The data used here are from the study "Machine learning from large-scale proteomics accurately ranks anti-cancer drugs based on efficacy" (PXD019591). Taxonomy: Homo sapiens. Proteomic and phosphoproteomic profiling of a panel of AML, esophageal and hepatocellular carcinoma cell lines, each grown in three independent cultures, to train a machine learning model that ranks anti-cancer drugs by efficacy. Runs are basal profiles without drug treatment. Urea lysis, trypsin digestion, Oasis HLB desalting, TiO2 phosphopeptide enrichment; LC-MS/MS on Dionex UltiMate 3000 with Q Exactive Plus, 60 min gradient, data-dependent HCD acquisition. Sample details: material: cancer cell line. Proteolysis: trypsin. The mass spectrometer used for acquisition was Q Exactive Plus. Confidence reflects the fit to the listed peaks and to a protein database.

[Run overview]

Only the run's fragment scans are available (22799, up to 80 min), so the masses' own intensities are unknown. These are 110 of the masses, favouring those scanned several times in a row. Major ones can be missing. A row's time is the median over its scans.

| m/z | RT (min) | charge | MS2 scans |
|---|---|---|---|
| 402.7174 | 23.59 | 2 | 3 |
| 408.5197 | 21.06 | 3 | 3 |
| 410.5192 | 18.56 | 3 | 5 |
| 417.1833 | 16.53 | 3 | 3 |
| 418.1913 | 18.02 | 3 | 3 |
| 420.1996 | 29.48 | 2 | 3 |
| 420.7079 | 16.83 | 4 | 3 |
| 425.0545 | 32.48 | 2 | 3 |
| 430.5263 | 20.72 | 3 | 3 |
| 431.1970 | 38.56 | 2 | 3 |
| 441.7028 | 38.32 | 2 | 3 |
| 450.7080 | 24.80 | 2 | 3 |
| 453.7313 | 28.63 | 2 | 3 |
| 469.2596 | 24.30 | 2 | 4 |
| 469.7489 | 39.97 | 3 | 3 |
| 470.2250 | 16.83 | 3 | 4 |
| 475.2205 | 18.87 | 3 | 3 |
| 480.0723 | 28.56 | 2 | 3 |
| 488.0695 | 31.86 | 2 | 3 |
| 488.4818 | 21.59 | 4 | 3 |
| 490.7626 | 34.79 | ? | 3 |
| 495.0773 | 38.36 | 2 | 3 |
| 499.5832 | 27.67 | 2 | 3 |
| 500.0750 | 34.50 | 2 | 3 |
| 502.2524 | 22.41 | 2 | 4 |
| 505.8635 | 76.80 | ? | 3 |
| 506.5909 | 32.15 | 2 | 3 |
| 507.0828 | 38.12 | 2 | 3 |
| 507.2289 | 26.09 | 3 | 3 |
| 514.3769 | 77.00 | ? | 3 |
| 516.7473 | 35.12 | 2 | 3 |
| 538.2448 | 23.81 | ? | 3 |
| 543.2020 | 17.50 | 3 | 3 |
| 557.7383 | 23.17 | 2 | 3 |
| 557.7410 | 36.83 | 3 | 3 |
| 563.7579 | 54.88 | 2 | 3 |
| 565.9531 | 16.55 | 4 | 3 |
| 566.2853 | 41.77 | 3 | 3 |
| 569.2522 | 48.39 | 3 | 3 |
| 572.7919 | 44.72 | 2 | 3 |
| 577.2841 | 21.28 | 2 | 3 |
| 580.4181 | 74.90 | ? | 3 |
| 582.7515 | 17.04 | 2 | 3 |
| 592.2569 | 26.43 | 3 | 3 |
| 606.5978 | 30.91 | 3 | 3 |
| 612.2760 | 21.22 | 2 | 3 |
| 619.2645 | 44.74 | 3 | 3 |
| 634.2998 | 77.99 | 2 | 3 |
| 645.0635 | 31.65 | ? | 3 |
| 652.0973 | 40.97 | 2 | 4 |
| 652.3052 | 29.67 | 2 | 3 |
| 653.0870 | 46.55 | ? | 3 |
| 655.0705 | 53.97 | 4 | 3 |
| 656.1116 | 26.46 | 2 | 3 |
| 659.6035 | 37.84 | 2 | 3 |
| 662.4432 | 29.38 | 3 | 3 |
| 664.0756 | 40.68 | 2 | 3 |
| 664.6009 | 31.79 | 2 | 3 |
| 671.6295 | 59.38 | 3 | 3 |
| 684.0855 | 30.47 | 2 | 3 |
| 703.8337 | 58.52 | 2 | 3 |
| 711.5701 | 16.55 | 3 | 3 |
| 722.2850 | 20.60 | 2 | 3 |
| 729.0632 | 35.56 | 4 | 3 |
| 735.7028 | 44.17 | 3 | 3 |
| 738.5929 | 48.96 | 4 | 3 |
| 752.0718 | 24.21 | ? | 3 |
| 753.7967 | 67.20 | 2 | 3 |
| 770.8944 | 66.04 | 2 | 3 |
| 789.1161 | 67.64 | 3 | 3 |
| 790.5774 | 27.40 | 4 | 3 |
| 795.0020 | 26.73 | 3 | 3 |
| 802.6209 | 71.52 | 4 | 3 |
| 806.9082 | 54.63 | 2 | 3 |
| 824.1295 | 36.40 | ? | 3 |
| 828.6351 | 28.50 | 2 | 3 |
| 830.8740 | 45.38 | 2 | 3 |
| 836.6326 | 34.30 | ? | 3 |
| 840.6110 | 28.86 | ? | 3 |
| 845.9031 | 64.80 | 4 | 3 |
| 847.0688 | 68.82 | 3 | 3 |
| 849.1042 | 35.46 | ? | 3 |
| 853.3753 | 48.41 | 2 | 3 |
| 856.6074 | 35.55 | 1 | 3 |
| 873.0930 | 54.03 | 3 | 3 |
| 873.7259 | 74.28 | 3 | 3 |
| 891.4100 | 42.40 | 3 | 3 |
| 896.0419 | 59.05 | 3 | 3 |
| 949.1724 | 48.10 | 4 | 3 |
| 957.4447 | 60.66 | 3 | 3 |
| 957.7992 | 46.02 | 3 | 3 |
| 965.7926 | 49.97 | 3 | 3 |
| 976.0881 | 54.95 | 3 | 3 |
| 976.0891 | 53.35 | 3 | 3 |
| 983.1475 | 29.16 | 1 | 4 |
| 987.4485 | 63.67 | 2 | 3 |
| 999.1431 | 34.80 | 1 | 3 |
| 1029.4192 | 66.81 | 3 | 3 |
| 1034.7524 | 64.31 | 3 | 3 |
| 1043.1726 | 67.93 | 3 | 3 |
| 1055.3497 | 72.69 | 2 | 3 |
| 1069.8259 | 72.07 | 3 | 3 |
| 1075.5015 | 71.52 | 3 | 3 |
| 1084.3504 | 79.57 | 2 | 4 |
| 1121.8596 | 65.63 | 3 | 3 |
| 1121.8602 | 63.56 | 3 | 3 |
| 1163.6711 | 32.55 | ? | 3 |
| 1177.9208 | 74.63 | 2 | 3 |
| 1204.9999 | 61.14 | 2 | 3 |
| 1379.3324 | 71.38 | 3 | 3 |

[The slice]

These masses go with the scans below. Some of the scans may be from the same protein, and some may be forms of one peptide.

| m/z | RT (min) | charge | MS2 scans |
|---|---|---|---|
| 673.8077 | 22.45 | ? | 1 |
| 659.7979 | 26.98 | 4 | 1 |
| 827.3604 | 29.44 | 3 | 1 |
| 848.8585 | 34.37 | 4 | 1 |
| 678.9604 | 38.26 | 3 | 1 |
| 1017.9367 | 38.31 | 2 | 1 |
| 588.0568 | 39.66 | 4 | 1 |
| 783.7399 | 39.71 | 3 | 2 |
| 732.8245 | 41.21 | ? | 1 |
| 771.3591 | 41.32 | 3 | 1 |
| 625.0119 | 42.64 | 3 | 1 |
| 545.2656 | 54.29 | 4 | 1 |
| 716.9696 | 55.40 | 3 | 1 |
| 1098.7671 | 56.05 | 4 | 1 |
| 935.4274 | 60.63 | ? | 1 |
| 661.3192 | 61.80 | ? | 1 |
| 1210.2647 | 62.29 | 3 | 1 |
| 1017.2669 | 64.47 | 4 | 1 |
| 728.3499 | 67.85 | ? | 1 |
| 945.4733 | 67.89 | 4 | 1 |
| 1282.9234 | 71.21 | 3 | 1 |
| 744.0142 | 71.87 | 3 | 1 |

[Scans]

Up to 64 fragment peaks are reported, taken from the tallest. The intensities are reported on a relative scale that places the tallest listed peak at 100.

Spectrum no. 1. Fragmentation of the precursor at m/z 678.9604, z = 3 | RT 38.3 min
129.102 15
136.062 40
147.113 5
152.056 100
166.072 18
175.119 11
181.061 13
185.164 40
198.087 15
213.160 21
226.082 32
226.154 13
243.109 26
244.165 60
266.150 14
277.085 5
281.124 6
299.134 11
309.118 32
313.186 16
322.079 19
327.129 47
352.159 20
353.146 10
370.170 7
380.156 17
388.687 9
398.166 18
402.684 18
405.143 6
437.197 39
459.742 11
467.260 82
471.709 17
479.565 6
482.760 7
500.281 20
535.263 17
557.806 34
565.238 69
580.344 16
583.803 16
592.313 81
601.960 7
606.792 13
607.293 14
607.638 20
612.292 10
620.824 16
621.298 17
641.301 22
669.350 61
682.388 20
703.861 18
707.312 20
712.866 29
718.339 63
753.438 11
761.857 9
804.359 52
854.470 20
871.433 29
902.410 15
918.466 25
Top candidate: QNTASPGS(ph)PVNSHLPGS(ph)PK 98%
From: PH and SEC7 domain-containing protein 4 (PSD4, Q8NDX1)
Fragment matches: {"147.113": "y1", "244.165": "y2", "565.238": "y5", "902.410": "y8", "606.792": "y11^2+", "243.109": "b2", "129.102": "y1-H2O", "226.154": "y2-H2O", "313.186": "y3-H3PO4", "467.260": "y5-H3PO4", "580.344": "y6-H3PO4", "459.742": "y9-H3PO4^2+", "557.806": "y11-H3PO4^2+", "641.301": "y12-H3PO4^2+", "718.339": "y14-H3PO4^2+", "761.857": "y15-H3PO4^2+", "226.082": "b2-NH3", "327.129": "b3-NH3", "398.166": "b4-NH3", "322.079": "internal-PGS(ph)", "535.263": "internal-PVNSH", "607.293": "y11^2+ isotope"}

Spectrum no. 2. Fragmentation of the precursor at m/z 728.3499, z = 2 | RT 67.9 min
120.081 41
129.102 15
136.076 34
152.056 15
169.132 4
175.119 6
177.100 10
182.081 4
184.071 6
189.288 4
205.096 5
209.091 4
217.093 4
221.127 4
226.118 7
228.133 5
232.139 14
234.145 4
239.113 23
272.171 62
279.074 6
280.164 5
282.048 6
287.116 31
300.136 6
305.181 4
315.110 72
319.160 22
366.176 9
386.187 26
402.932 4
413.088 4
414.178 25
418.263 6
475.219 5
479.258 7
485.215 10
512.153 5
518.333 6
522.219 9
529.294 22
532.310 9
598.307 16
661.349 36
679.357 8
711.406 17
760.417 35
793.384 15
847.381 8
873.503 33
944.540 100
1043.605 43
Top candidate: NS(ph)MVALVENLASK 99%
From: Unconventional myosin-Ig (MYO1G, B0I1T2)
Fragment matches: {"234.145": "y2", "305.181": "y3", "418.263": "y4", "532.310": "y5", "661.349": "y6", "760.417": "y7", "873.503": "y8", "944.540": "y9", "1043.605": "y10", "282.048": "b2", "413.088": "b3", "512.153": "b4", "129.102": "y1-H2O", "184.071": "b2-H3PO4", "315.110": "b3-H3PO4", "414.178": "b4-H3PO4", "485.215": "b5-H3PO4", "598.307": "b6-H3PO4", "679.357": "precursor-H3PO4^2+", "228.133": "internal-NL"}

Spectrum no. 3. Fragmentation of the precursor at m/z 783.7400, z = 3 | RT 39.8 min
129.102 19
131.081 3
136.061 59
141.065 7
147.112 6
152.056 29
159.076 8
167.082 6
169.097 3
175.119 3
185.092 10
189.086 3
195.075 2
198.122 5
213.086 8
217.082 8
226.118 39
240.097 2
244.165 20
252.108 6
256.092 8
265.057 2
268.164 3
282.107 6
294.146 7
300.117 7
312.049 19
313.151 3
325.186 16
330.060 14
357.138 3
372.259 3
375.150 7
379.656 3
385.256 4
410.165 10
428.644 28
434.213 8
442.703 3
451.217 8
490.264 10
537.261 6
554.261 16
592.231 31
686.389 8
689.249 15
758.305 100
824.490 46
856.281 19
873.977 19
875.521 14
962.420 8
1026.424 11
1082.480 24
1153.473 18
Top candidate: GTDTQTPAVLS(ph)PSKTQATLKPK 30% or GTDTQTPAVLSPSKTQAT(ph)LKPK 25% or GTDTQTPAVLSPSKT(ph)QATLKPK 20% or GTDTQTPAVLSPS(ph)KTQATLKPK 15%
From: 28S rRNA (cytosine(4447)-C(5))-methyltransferase (NOP2, P46087)
Fragment matches, assuming the first: {"147.112": "y1", "244.165": "y2", "372.259": "y3", "159.076": "b2", "375.150": "b4", "129.102": "y1-H2O", "824.490": "y16-H3PO4^2+", "141.065": "b2-H2O", "256.092": "b3-H2O", "357.138": "b4-H2O", "131.081": "a2"}

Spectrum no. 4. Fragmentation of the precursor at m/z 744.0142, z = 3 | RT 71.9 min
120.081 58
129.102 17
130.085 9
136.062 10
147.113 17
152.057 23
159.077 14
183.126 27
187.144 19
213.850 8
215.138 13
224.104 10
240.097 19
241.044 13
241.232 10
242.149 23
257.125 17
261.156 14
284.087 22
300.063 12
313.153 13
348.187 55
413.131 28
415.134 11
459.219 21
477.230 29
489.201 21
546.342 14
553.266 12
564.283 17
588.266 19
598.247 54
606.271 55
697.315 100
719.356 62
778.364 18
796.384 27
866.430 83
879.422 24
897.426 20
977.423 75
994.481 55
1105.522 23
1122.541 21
Top candidate: TGS(ph)PGSEVVTLQQFLEESNK 65% or TGSPGS(ph)EVVTLQQFLEESNK 30%
From: Girdin (CCDC88A, Q3V6T2)
Fragment matches, assuming the first: {"147.113": "y1", "261.156": "y2", "348.187": "y3", "477.230": "y4", "606.271": "y5", "719.356": "y6", "866.430": "y7", "994.481": "y8", "1122.541": "y9", "159.077": "b2", "129.102": "y1-H2O", "130.085": "y1-NH3", "459.219": "y4-H2O", "588.266": "y5-H2O", "1105.522": "y9-NH3", "553.266": "y9-NH3^2+", "598.247": "b7-H3PO4", "697.315": "b8-H3PO4", "796.384": "b9-H3PO4", "897.426": "b10-H3PO4", "187.144": "internal-TL-CO", "215.138": "internal-TL", "242.149": "internal-LQ", "257.125": "internal-QQ", "120.081": "F immonium"}

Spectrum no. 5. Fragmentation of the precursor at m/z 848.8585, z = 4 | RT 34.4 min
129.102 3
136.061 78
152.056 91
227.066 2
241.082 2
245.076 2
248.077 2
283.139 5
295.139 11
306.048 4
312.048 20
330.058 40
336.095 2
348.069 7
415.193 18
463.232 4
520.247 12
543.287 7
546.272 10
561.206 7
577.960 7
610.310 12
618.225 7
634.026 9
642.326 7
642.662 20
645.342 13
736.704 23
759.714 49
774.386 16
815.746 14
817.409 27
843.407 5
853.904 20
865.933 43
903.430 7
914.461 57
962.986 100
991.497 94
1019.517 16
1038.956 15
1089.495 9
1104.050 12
Top candidate: FRNQVEEDAEDS(ph)GEADDEEKPEIHKPGQN 90%
From: WD repeat and HMG-box DNA-binding protein 1 (WDHD1, O75717)
Fragment matches: {"415.193": "y4", "543.287": "y5", "1019.517": "y9", "853.904": "y15^2+", "546.272": "b4", "645.342": "b5", "774.386": "b6", "903.430": "b7", "1089.495": "b9", "1038.956": "y19-H3PO4^2+"}

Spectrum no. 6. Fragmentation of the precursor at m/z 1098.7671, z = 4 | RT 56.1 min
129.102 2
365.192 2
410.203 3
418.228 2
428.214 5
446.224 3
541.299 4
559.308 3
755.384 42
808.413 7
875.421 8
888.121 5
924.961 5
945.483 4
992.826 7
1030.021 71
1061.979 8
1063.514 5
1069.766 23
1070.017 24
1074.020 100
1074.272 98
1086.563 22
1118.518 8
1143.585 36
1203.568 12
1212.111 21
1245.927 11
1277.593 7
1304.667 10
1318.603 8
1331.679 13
Top candidate: TGSSLLKEEEEDGQEGS(ph)IHNLPLVTSQRPFYDGPMPTPR 90%
From: WD repeat and HMG-box DNA-binding protein 1 (WDHD1, O75717)
Fragment matches: {"755.384": "y7", "1277.593": "y11", "875.421": "y15^2+", "924.961": "y16^2+", "1030.021": "y18^2+", "1086.563": "y19^2+", "1143.585": "y20^2+", "1212.111": "y21^2+", "808.413": "y21^3+", "446.224": "b5", "559.308": "b6", "945.483": "b9", "1203.568": "b11", "1318.603": "b12", "1331.679": "y24-H3PO4^2+", "428.214": "b5-H2O", "541.299": "b6-H2O", "1061.979": "b20-H3PO4^2+", "1118.518": "b21-H3PO4^2+", "418.228": "a5", "1074.272": "precursor-H3PO4^4+", "365.192": "internal-IHN"}

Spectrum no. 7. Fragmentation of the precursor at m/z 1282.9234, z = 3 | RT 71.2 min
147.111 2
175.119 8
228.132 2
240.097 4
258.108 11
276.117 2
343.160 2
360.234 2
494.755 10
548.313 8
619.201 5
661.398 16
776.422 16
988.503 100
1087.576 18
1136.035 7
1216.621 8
Top candidate: SSTMNDLVQSMVLAGQWTGS(ph)TENLEVPDDISTGKR 30% or SSTMNDLVQS(ph)MVLAGQWTGSTENLEVPDDISTGKR 25% or SSTMNDLVQSMVLAGQWTGST(ph)ENLEVPDDISTGKR 15% or SSTMNDLVQSMVLAGQWT(ph)GSTENLEVPDDISTGKR 15%
From: a variant or close relative of Girdin (CCDC88A, Q3V6T2)
Fragment matches, assuming the first: {"175.119": "y1", "360.234": "y3", "548.313": "y5", "661.398": "y6", "776.422": "y7", "988.503": "y9", "494.755": "y9^2+", "1087.576": "y10", "1216.621": "y11", "276.117": "b3", "258.108": "b3-H2O", "619.201": "b6-NH3", "228.132": "internal-VQ", "343.160": "internal-NDL"}

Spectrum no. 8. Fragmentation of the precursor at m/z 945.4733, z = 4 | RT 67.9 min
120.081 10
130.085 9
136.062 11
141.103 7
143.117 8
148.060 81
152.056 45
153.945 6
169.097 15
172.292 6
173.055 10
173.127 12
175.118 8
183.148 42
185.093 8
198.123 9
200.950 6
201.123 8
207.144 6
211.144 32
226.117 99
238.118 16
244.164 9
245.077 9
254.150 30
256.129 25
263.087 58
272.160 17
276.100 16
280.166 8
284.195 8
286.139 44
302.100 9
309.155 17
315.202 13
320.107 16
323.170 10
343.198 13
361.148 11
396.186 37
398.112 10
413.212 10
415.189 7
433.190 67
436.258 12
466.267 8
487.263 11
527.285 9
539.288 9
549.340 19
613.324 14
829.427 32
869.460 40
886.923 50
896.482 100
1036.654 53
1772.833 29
Top candidate: LSAAPC(cam)IRPSSS(ph)PPTVAPASASLPQPILSNQGILGDE 60% or LSAAPC(cam)IRPSS(ph)SPPTVAPASASLPQPILSNQGILGDE 10% or LSAAPC(cam)IRPS(ph)SSPPTVAPASASLPQPILSNQGILGDE 5% or LSAAPC(cam)IRPSSSPPT(ph)VAPASASLPQPILSNQGILGDE 5% or none of these 20%
From: Isoform 4 of Nischarin (NISCH, Q9Y2I1-4)
Fragment matches, assuming the first: {"148.060": "y1", "263.087": "y2", "320.107": "y3", "433.190": "y4", "201.123": "b2", "272.160": "b3", "343.198": "b4", "869.460": "b8", "1772.833": "b17", "886.923": "b17^2+", "245.077": "y2-H2O", "302.100": "y3-H2O", "254.150": "b3-H2O", "173.127": "a2", "244.164": "a3", "315.202": "a4", "238.118": "internal-PAS-H2O", "256.129": "internal-PAS", "284.195": "internal-GIL", "286.139": "internal-LGD", "323.170": "internal-PQP", "413.212": "internal-NQGI", "436.258": "internal-LPQP", "466.267": "internal-PPTVA", "527.285": "internal-PASASL", "549.340": "internal-PQPIL"}

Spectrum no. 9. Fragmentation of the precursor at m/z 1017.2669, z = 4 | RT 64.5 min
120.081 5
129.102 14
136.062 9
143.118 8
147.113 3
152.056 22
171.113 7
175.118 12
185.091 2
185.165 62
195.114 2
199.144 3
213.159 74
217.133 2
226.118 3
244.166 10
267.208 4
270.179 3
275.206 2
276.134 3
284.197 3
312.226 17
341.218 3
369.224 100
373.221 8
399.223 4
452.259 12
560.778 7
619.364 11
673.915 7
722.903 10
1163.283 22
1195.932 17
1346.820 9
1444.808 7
Top candidate: IVVAGNNEDVSFSRPADLDLIQST(ph)PFKPLALKT(ph)PPR 25% or IVVAGNNEDVS(ph)FSRPADLDLIQSTPFKPLALKT(ph)PPR 15% or IVVAGNNEDVSFS(ph)RPADLDLIQSTPFKPLALKT(ph)PPR 15% or IVVAGNNEDVSFSRPADLDLIQS(ph)TPFKPLALKT(ph)PPR 5% or none of these 40%
From: Isoform 2 of Mitochondrial fission factor (MFF, Q9GZY8-2) (or a close relative), if the peptide is right
Fragment matches, assuming the first: {"175.118": "y1", "369.224": "y3", "1444.808": "y12", "722.903": "y12^2+", "213.159": "b2", "312.226": "b3", "452.259": "y4-H3PO4", "1346.820": "y12-H3PO4", "673.915": "y12-H3PO4^2+", "185.165": "a2", "143.118": "internal-VA-CO", "171.113": "internal-VA", "195.114": "internal-PP", "199.144": "internal-VV", "270.179": "internal-VVA", "373.221": "internal-PFK", "120.081": "F immonium"}

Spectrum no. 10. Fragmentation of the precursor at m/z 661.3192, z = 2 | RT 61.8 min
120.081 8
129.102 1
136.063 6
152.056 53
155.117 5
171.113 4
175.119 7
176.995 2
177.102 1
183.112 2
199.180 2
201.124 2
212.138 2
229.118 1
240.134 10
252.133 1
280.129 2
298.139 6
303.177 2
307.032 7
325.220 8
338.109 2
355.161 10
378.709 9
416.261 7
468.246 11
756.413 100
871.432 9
Top candidate: LGS(ph)LDPGWLQR 99%
From: ATP-dependent DNA helicase Q4 (RECQL4, O94761)
Fragment matches: {"175.119": "y1", "303.177": "y2", "416.261": "y3", "756.413": "y6", "378.709": "y6^2+", "871.432": "y7", "171.113": "b2", "338.109": "b3", "240.134": "b3-H3PO4", "468.246": "b5-H3PO4", "201.124": "internal-LD-CO", "229.118": "internal-LD"}

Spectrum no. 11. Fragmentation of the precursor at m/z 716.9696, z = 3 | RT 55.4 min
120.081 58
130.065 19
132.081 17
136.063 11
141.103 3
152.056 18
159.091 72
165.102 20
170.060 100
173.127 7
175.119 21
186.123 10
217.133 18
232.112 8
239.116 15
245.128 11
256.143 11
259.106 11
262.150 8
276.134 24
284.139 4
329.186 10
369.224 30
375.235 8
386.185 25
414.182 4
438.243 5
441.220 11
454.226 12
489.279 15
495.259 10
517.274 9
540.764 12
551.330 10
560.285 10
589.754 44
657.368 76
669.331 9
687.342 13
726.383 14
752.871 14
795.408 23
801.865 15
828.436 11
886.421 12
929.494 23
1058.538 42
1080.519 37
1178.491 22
Top candidate: WPFSGKTS(ph)PPC(cam)S(ph)PANLSR 60% or WPFS(ph)GKTSPPC(cam)S(ph)PANLSR 35%
From: Choline-phosphate cytidylyltransferase A (PCYT1A, P49585)
Fragment matches, assuming the first: {"175.119": "y1", "262.150": "y2", "375.235": "y3", "489.279": "y4", "657.368": "y6", "329.186": "y6^2+", "1178.491": "y10", "589.754": "y10^2+", "284.139": "b2", "726.383": "y7-H3PO4", "886.421": "y8-H3PO4", "1080.519": "y10-H3PO4", "540.764": "y10-H3PO4^2+", "256.143": "a2", "186.123": "internal-GK", "217.133": "internal-PF-CO", "245.128": "internal-PF", "517.274": "internal-PFSGK", "120.081": "F immonium", "159.091": "W immonium"}

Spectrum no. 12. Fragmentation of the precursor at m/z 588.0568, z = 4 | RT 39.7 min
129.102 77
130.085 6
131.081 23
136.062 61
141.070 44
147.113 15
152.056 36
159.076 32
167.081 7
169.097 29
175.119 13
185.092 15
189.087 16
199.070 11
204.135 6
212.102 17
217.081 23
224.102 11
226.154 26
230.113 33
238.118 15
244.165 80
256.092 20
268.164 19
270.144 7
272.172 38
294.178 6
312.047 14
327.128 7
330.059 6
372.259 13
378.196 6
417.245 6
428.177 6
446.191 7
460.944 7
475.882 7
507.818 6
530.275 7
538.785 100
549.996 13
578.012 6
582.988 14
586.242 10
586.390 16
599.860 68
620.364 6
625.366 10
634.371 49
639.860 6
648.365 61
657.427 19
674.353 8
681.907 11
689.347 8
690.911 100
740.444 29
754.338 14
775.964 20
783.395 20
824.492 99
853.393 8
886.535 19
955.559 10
Top candidate: GTDTQTPAVLS(ph)PSKTQATLKPK 99%
From: 28S rRNA (cytosine(4447)-C(5))-methyltransferase (NOP2, P46087)
Fragment matches: {"147.113": "y1", "244.165": "y2", "372.259": "y3", "586.390": "y5", "657.427": "y6", "886.535": "y8", "507.818": "y9^2+", "599.860": "y11^2+", "159.076": "b2", "129.102": "y1-H2O", "130.085": "y1-NH3", "226.154": "y2-H2O", "634.371": "y12-H3PO4^2+", "674.353": "y12-H2O^2+", "690.911": "y13-H3PO4^2+", "740.444": "y14-H3PO4^2+", "775.964": "y15-H3PO4^2+", "824.492": "y16-H3PO4^2+", "256.092": "b3-H2O", "586.242": "b6-H2O", "754.338": "b8-H2O", "131.081": "a2", "167.081": "internal-PS-H2O", "169.097": "internal-PA", "185.092": "internal-PS", "189.087": "internal-TD-CO", "199.070": "internal-TD-H2O", "212.102": "internal-TQ-H2O", "217.081": "internal-TD", "230.113": "internal-TQ", "268.164": "internal-PAV", "270.144": "internal-TPA", "446.191": "internal-TDTQ"}

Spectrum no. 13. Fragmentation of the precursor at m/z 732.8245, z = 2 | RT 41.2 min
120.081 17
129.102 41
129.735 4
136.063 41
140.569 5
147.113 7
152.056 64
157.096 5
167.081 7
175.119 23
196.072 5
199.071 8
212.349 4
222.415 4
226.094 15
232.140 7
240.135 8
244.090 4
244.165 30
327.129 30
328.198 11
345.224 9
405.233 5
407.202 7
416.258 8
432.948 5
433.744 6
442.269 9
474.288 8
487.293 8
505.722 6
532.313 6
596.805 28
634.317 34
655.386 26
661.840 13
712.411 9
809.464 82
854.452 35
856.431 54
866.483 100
Top candidate: SSS(ph)EQGPGPAAALGR 85% or S(ph)SSEQGPGPAAALGR 5% or SS(ph)SEQGPGPAAALGR 5%
From: DNL-type zinc finger protein (DNLZ, Q5SXM8)
Fragment matches, assuming the first: {"175.119": "y1", "232.140": "y2", "345.224": "y3", "416.258": "y4", "487.293": "y5", "655.386": "y7", "328.198": "y7^2+", "712.411": "y8", "809.464": "y9", "405.233": "y9^2+", "866.483": "y10", "433.744": "y10^2+", "596.805": "y13-H3PO4^2+", "244.090": "b3-H3PO4", "240.135": "internal-PAA"}

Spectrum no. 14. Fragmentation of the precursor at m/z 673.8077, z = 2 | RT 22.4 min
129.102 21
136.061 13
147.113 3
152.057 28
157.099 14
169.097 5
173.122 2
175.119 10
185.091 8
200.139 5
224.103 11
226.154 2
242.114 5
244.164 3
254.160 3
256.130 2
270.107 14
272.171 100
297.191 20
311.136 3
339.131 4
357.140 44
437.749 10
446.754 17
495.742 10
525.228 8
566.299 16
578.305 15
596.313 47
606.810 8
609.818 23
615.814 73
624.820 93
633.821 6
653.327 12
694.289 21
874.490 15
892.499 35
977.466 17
Top candidate: SPGDPAKPASS(ph)PR 95%
From: Holliday junction recognition protein (HJURP, Q8NCD3)
Fragment matches: {"175.119": "y1", "272.171": "y2", "694.289": "y6", "495.742": "y9^2+", "185.091": "b2", "242.114": "b3", "357.140": "b4", "525.228": "b6", "653.327": "b7", "254.160": "y2-H2O", "596.313": "y6-H3PO4", "892.499": "y9-H3PO4", "446.754": "y9-H3PO4^2+", "224.103": "b3-H2O", "339.131": "b4-H2O", "977.466": "b11-H3PO4", "157.099": "a2", "624.820": "precursor-H3PO4^2+", "169.097": "internal-PA", "200.139": "internal-AK", "226.154": "internal-KP", "256.130": "internal-PAS", "270.107": "internal-PGD", "297.191": "internal-PAK"}

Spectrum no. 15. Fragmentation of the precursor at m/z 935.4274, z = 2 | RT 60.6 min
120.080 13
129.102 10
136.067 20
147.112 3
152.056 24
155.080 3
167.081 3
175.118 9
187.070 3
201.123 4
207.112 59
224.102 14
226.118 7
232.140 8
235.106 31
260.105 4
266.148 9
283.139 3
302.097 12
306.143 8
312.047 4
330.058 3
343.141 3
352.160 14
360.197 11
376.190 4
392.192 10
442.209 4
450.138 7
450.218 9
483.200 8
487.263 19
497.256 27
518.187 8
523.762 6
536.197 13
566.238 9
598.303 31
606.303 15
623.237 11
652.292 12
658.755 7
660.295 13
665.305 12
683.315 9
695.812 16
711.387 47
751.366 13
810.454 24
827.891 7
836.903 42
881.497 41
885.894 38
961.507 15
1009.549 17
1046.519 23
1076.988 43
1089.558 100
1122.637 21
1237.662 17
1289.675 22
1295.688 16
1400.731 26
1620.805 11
Top candidate: S(ph)PGQMTVPLC(cam)IGVSTDK 99%
From: Holliday junction recognition protein (HJURP, Q8NCD3)
Fragment matches: {"147.112": "y1", "450.218": "y4", "606.303": "y6", "1089.558": "y10", "1289.675": "y12", "450.138": "b4", "129.102": "y1-H2O", "167.081": "b2-H3PO4", "224.102": "b3-H3PO4", "352.160": "b4-H3PO4", "483.200": "b5-H3PO4", "683.315": "b7-H3PO4"}

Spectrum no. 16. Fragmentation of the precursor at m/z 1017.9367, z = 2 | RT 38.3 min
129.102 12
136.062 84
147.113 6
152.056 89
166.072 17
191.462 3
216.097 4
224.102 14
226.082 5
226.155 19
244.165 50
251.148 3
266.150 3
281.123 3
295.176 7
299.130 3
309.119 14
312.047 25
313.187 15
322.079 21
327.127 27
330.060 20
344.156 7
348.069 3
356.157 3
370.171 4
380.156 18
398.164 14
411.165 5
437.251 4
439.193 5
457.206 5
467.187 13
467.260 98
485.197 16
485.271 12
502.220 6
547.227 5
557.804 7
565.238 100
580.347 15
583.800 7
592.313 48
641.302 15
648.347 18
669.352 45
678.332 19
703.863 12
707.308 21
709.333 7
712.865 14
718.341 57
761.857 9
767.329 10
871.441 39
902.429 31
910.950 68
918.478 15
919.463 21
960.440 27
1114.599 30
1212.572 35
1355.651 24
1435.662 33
Same neutral mass as scan 1, in a different charge state and at about the same time. Recurring here: scan 1's y1, y2 and y5.
Top candidate: QNTASPGS(ph)PVNSHLPGS(ph)PK 99%
From: PH and SEC7 domain-containing protein 4 (PSD4, Q8NDX1)
Fragment matches: {"147.113": "y1", "244.165": "y2", "411.165": "y3", "565.238": "y5", "678.332": "y6", "1212.572": "y11", "767.329": "y14^2+", "344.156": "b3", "502.220": "b5", "129.102": "y1-H2O", "226.155": "y2-H2O", "313.187": "y3-H3PO4", "467.260": "y5-H3PO4", "547.227": "y5-H2O", "580.347": "y6-H3PO4", "918.478": "y9-H3PO4", "1114.599": "y11-H3PO4", "557.804": "y11-H3PO4^2+", "641.302": "y12-H3PO4^2+", "1435.662": "y14-H3PO4", "718.341": "y14-H3PO4^2+", "761.857": "y15-H3PO4^2+", "226.082": "b2-NH3", "327.127": "b3-NH3", "398.164": "b4-NH3", "485.197": "b5-NH3", "216.097": "internal-NT", "251.148": "internal-HL", "322.079": "internal-PGS(ph)", "648.347": "internal-PVNSHL"}

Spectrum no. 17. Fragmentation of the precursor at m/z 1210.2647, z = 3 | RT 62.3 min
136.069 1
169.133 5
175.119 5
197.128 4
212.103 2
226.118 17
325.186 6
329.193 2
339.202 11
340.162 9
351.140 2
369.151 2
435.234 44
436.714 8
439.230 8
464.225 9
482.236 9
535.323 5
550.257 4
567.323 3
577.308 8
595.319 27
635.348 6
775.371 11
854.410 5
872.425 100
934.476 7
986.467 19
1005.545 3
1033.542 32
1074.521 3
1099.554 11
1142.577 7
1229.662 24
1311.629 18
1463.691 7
Top candidate: GSHSLLPNQVPVPQLPVQSATS(ph)PDLNPPQDPYR 70% or GSHSLLPNQVPVPQLPVQS(ph)ATSPDLNPPQDPYR 10% or GSHSLLPNQVPVPQLPVQSAT(ph)SPDLNPPQDPYR 10%
From: Transcription factor 4 (TCF4, P15884)
Fragment matches, assuming the first: {"175.119": "y1", "435.234": "y3", "550.257": "y4", "775.371": "y6", "872.425": "y7", "436.714": "y7^2+", "986.467": "y8", "1099.554": "y9", "1311.629": "y11", "369.151": "b4", "482.236": "b5", "595.319": "b6", "934.476": "b9", "1033.542": "b10", "1229.662": "b12", "854.410": "y7-H2O", "351.140": "b4-H2O", "464.225": "b5-H2O", "577.308": "b6-H2O", "567.323": "a6", "1005.545": "a10", "169.133": "internal-VP-CO", "197.128": "internal-VP", "212.103": "internal-PN", "226.118": "internal-PQ", "325.186": "internal-LPN", "339.202": "internal-PQL", "340.162": "internal-PNQ", "439.230": "internal-PNQV", "535.323": "internal-PVPQL", "635.348": "internal-PNQVPV"}

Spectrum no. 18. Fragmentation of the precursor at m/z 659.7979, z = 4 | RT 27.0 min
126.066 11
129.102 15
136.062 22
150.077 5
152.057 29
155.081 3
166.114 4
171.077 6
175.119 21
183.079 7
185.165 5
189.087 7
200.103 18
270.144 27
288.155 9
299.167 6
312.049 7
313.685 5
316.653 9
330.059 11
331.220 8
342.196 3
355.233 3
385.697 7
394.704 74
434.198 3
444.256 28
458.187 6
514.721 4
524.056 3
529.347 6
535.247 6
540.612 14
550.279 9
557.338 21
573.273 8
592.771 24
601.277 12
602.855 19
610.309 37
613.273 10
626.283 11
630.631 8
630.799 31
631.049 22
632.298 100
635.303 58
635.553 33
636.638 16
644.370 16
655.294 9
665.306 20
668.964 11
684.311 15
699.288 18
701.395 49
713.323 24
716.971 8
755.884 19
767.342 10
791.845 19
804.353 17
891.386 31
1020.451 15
Top candidate: RSTVISGPGTGKGS(ph)QDHSGDPTSGDR 98%
From: Hematopoietic SH2 domain-containing protein (HSH2D, Q96JZ2)
Fragment matches: {"175.119": "y1", "434.198": "y4", "535.247": "y5", "632.298": "y6", "316.653": "y6^2+", "804.353": "y8", "891.386": "y9", "514.721": "y10^2+", "444.256": "b4", "557.338": "b5", "644.370": "b6", "701.395": "b7", "668.964": "b20^3+", "699.288": "y14-H3PO4^2+", "791.845": "y16-H3PO4^2+", "313.685": "b6-H2O^2+", "342.196": "b7-H2O^2+", "755.884": "b16-H3PO4^2+", "529.347": "a5", "635.303": "precursor-H3PO4^4+", "655.294": "precursor-H2O^4+", "155.081": "internal-GP", "171.077": "internal-ST-H2O", "189.087": "internal-ST", "270.144": "internal-STV-H2O", "288.155": "internal-STV", "458.187": "internal-PTSGD", "635.553": "precursor-H3PO4^4+ isotope"}

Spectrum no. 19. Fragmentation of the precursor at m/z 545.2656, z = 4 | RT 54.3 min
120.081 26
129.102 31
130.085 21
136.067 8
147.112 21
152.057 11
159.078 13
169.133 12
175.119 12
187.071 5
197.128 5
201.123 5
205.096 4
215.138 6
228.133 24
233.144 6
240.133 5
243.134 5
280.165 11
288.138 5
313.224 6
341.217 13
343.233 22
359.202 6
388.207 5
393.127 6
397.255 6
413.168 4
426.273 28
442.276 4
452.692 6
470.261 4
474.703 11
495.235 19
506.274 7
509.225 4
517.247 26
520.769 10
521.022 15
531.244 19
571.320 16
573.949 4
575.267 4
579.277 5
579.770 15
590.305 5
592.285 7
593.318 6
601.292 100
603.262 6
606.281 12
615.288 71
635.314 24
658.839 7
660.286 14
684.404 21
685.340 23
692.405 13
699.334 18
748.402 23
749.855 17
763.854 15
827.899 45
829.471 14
Top candidate: SETAPLAPT(ph)IPAPAEKT(ph)PVK 25% or S(ph)ETAPLAPTIPAPAEKT(ph)PVK 20% or SET(ph)APLAPTIPAPAEKT(ph)PVK 5% or none of these 50%
From: Histone H1.3 (H1-3, P16402), if the peptide is right
Fragment matches, assuming the first: {"147.112": "y1", "343.233": "y3", "827.899": "b16^2+", "129.102": "y1-H2O", "130.085": "y1-NH3", "426.273": "y4-H3PO4", "635.314": "y5-NH3", "520.769": "precursor-H3PO4^4+", "521.022": "precursor-H3PO4^4+ isotope"}

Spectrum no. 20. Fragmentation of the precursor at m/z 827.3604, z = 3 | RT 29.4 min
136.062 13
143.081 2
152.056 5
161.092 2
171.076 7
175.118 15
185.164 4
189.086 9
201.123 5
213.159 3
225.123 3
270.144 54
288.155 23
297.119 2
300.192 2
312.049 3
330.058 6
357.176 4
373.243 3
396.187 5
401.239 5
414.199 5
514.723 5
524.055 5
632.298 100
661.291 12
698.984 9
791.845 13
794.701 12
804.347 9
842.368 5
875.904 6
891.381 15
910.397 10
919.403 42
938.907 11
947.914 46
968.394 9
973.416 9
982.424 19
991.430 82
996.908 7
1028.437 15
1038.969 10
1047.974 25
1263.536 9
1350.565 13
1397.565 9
Relative to scan 18, the neutral mass is about 156.10 Da lighter. Shared peaks include scan 18's y1, y6, y8, y9 and y10^2+. Shifted by that mass: that scan's b4 to 288.155 (b3 here), b5 to 401.239 (b4 here).
Top candidate: STVISGPGTGKGS(ph)QDHSGDPTSGDR 98%
From: Hematopoietic SH2 domain-containing protein (HSH2D, Q96JZ2)
Fragment matches: {"175.118": "y1", "632.298": "y6", "804.347": "y8", "891.381": "y9", "1028.437": "y10", "514.723": "y10^2+", "968.394": "y19^2+", "996.908": "y20^2+", "189.086": "b2", "288.155": "b3", "401.239": "b4", "973.416": "b20^2+", "1397.565": "y14-H3PO4", "791.845": "y16-H3PO4^2+", "842.368": "y17-H3PO4^2+", "919.403": "y19-H3PO4^2+", "947.914": "y20-H3PO4^2+", "991.430": "y21-H3PO4^2+", "1047.974": "y22-H3PO4^2+", "171.076": "b2-H2O", "270.144": "b3-H2O", "875.904": "b19-H3PO4^2+", "161.092": "a2", "373.243": "a4", "794.701": "precursor-H3PO4^3+", "185.164": "internal-VI-CO", "201.123": "internal-TV", "213.159": "internal-VI", "300.192": "internal-VIS"}

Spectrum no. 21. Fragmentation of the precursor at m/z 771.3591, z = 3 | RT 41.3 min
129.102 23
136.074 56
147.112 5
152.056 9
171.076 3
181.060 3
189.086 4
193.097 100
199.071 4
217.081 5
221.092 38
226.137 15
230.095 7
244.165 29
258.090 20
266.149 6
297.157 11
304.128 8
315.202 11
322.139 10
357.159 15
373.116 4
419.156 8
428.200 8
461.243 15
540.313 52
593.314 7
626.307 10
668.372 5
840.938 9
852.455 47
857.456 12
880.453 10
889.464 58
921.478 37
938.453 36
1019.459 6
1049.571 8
Top candidate: GYTDPC(cam)VATSLKS(ph)PSQPQAPK 98%
From: Hematopoietic SH2 domain-containing protein (HSH2D, Q96JZ2)
Fragment matches: {"147.112": "y1", "244.165": "y2", "315.202": "y3", "540.313": "y5", "668.372": "y6", "852.455": "y8", "1019.459": "y9", "938.453": "y17^2+", "221.092": "b2", "322.139": "b3", "129.102": "y1-H2O", "921.478": "y9-H3PO4", "461.243": "y9-H3PO4^2+", "1049.571": "y10-H3PO4", "840.938": "y16-H3PO4^2+", "889.464": "y17-H3PO4^2+", "304.128": "b3-H2O", "419.156": "b4-H2O", "193.097": "a2", "171.076": "internal-TS-H2O", "189.086": "internal-TS", "199.071": "internal-TD-H2O", "217.081": "internal-TD", "230.095": "internal-PC(cam)-CO", "258.090": "internal-PC(cam)", "297.157": "internal-PQA", "357.159": "internal-PC(cam)V", "373.116": "internal-DPC(cam)", "136.074": "Y immonium"}

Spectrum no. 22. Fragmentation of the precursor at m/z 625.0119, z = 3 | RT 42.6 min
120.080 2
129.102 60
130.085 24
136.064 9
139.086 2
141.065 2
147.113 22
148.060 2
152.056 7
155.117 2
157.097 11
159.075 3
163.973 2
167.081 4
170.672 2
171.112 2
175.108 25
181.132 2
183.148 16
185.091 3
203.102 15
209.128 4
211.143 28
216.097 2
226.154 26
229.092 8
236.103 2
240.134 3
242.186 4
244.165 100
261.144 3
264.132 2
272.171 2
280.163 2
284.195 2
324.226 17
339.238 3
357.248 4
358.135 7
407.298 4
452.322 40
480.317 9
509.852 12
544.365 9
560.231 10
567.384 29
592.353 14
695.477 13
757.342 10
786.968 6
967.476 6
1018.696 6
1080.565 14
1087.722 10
Top candidate: TTNNEKS(ph)PIIKPLIPK 99%
From: WD repeat and HMG-box DNA-binding protein 1 (WDHD1, O75717)
Fragment matches: {"147.113": "y1", "244.165": "y2", "357.248": "y3", "567.384": "y5", "284.195": "y5^2+", "695.477": "y6", "1018.696": "y9", "509.852": "y9^2+", "203.102": "b2", "560.231": "b5", "129.102": "y1-H2O", "130.085": "y1-NH3", "226.154": "y2-H2O", "339.238": "y3-H2O", "452.322": "y4-H2O", "1087.722": "y10-H3PO4", "544.365": "y10-H3PO4^2+", "786.968": "y14-H3PO4^2+", "185.091": "b2-H2O", "757.342": "b7-H3PO4", "967.476": "b9-H3PO4", "1080.565": "b10-H3PO4", "175.108": "a2", "592.353": "precursor-H3PO4^3+", "183.148": "internal-PI-CO", "211.143": "internal-PI", "216.097": "internal-TN", "229.092": "internal-NN", "242.186": "internal-IK", "324.226": "internal-PII", "358.135": "internal-NNE"}

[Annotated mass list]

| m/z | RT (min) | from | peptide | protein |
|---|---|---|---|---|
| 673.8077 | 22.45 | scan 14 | SPGDPAKPASS(ph)PR | HJURP |
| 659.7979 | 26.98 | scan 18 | RSTVISGPGTGKGS(ph)QDHSGDPTSGDR | HSH2D |
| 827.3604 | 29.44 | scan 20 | STVISGPGTGKGS(ph)QDHSGDPTSGDR | HSH2D |
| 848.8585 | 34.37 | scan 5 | FRNQVEEDAEDS(ph)GEADDEEKPEIHKPGQN | WDHD1 |
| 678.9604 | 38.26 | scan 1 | QNTASPGS(ph)PVNSHLPGS(ph)PK | PSD4 |
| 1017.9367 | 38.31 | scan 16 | QNTASPGS(ph)PVNSHLPGS(ph)PK | PSD4 |
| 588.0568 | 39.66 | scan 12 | GTDTQTPAVLS(ph)PSKTQATLKPK | NOP2 |
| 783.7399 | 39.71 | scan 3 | GTDTQTPAVLS(ph)PSKTQATLKPK (site uncertain) | NOP2 |
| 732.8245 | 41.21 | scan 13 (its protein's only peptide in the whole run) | SSS(ph)EQGPGPAAALGR (site uncertain) | DNLZ (rests on one peptide) |
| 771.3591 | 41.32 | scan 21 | GYTDPC(cam)VATSLKS(ph)PSQPQAPK | HSH2D |
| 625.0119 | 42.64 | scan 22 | TTNNEKS(ph)PIIKPLIPK | WDHD1 |
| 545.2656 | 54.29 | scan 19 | SETAPLAPT(ph)IPAPAEKT(ph)PVK (only a guess) | H1-3, if the peptide is right |
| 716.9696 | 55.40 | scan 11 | WPFSGKTS(ph)PPC(cam)S(ph)PANLSR (site uncertain) | PCYT1A |
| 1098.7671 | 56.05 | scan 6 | TGSSLLKEEEEDGQEGS(ph)IHNLPLVTSQRPFYDGPMPTPR | WDHD1 |
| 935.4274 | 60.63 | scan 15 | S(ph)PGQMTVPLC(cam)IGVSTDK | HJURP |
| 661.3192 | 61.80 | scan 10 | LGS(ph)LDPGWLQR | RECQL4 |
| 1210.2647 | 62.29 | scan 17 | GSHSLLPNQVPVPQLPVQSATS(ph)PDLNPPQDPYR (site uncertain) | TCF4 |
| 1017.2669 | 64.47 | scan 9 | IVVAGNNEDVSFSRPADLDLIQST(ph)PFKPLALKT(ph)PPR (only a guess) | MFF (or a close relative), if the peptide is right |
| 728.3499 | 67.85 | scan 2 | NS(ph)MVALVENLASK | MYO1G |
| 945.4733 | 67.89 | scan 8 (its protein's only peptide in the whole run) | LSAAPC(cam)IRPSSS(ph)PPTVAPASASLPQPILSNQGILGDE (site uncertain) | NISCH (rests on one peptide) |
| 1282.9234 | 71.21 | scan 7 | SSTMNDLVQSMVLAGQWTGS(ph)TENLEVPDDISTGKR (site uncertain) | a variant or close relative of CCDC88A |
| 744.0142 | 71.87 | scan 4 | TGS(ph)PGSEVVTLQQFLEESNK (site uncertain) | CCDC88A |

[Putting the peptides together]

- Scans 4 and 7: 2 peptides of Girdin (CCDC88A, Q3V6T2) or of its close relatives.
- Scans 5, 6 and 22: 3 peptides of WD repeat and HMG-box DNA-binding protein 1 (WDHD1, O75717). These scans cover residues 391-429, 857-885 and 952-967 of its 1129 residues.
- Scans 14 and 15: 2 peptides of Holliday junction recognition protein (HJURP, Q8NCD3). These scans cover residues 201-213 and 595-611 of its 748 residues.
- Scans 18, 20 and 21: 3 peptides of Hematopoietic SH2 domain-containing protein (HSH2D, Q96JZ2). These scans cover residues 238-284 of its 352 residues.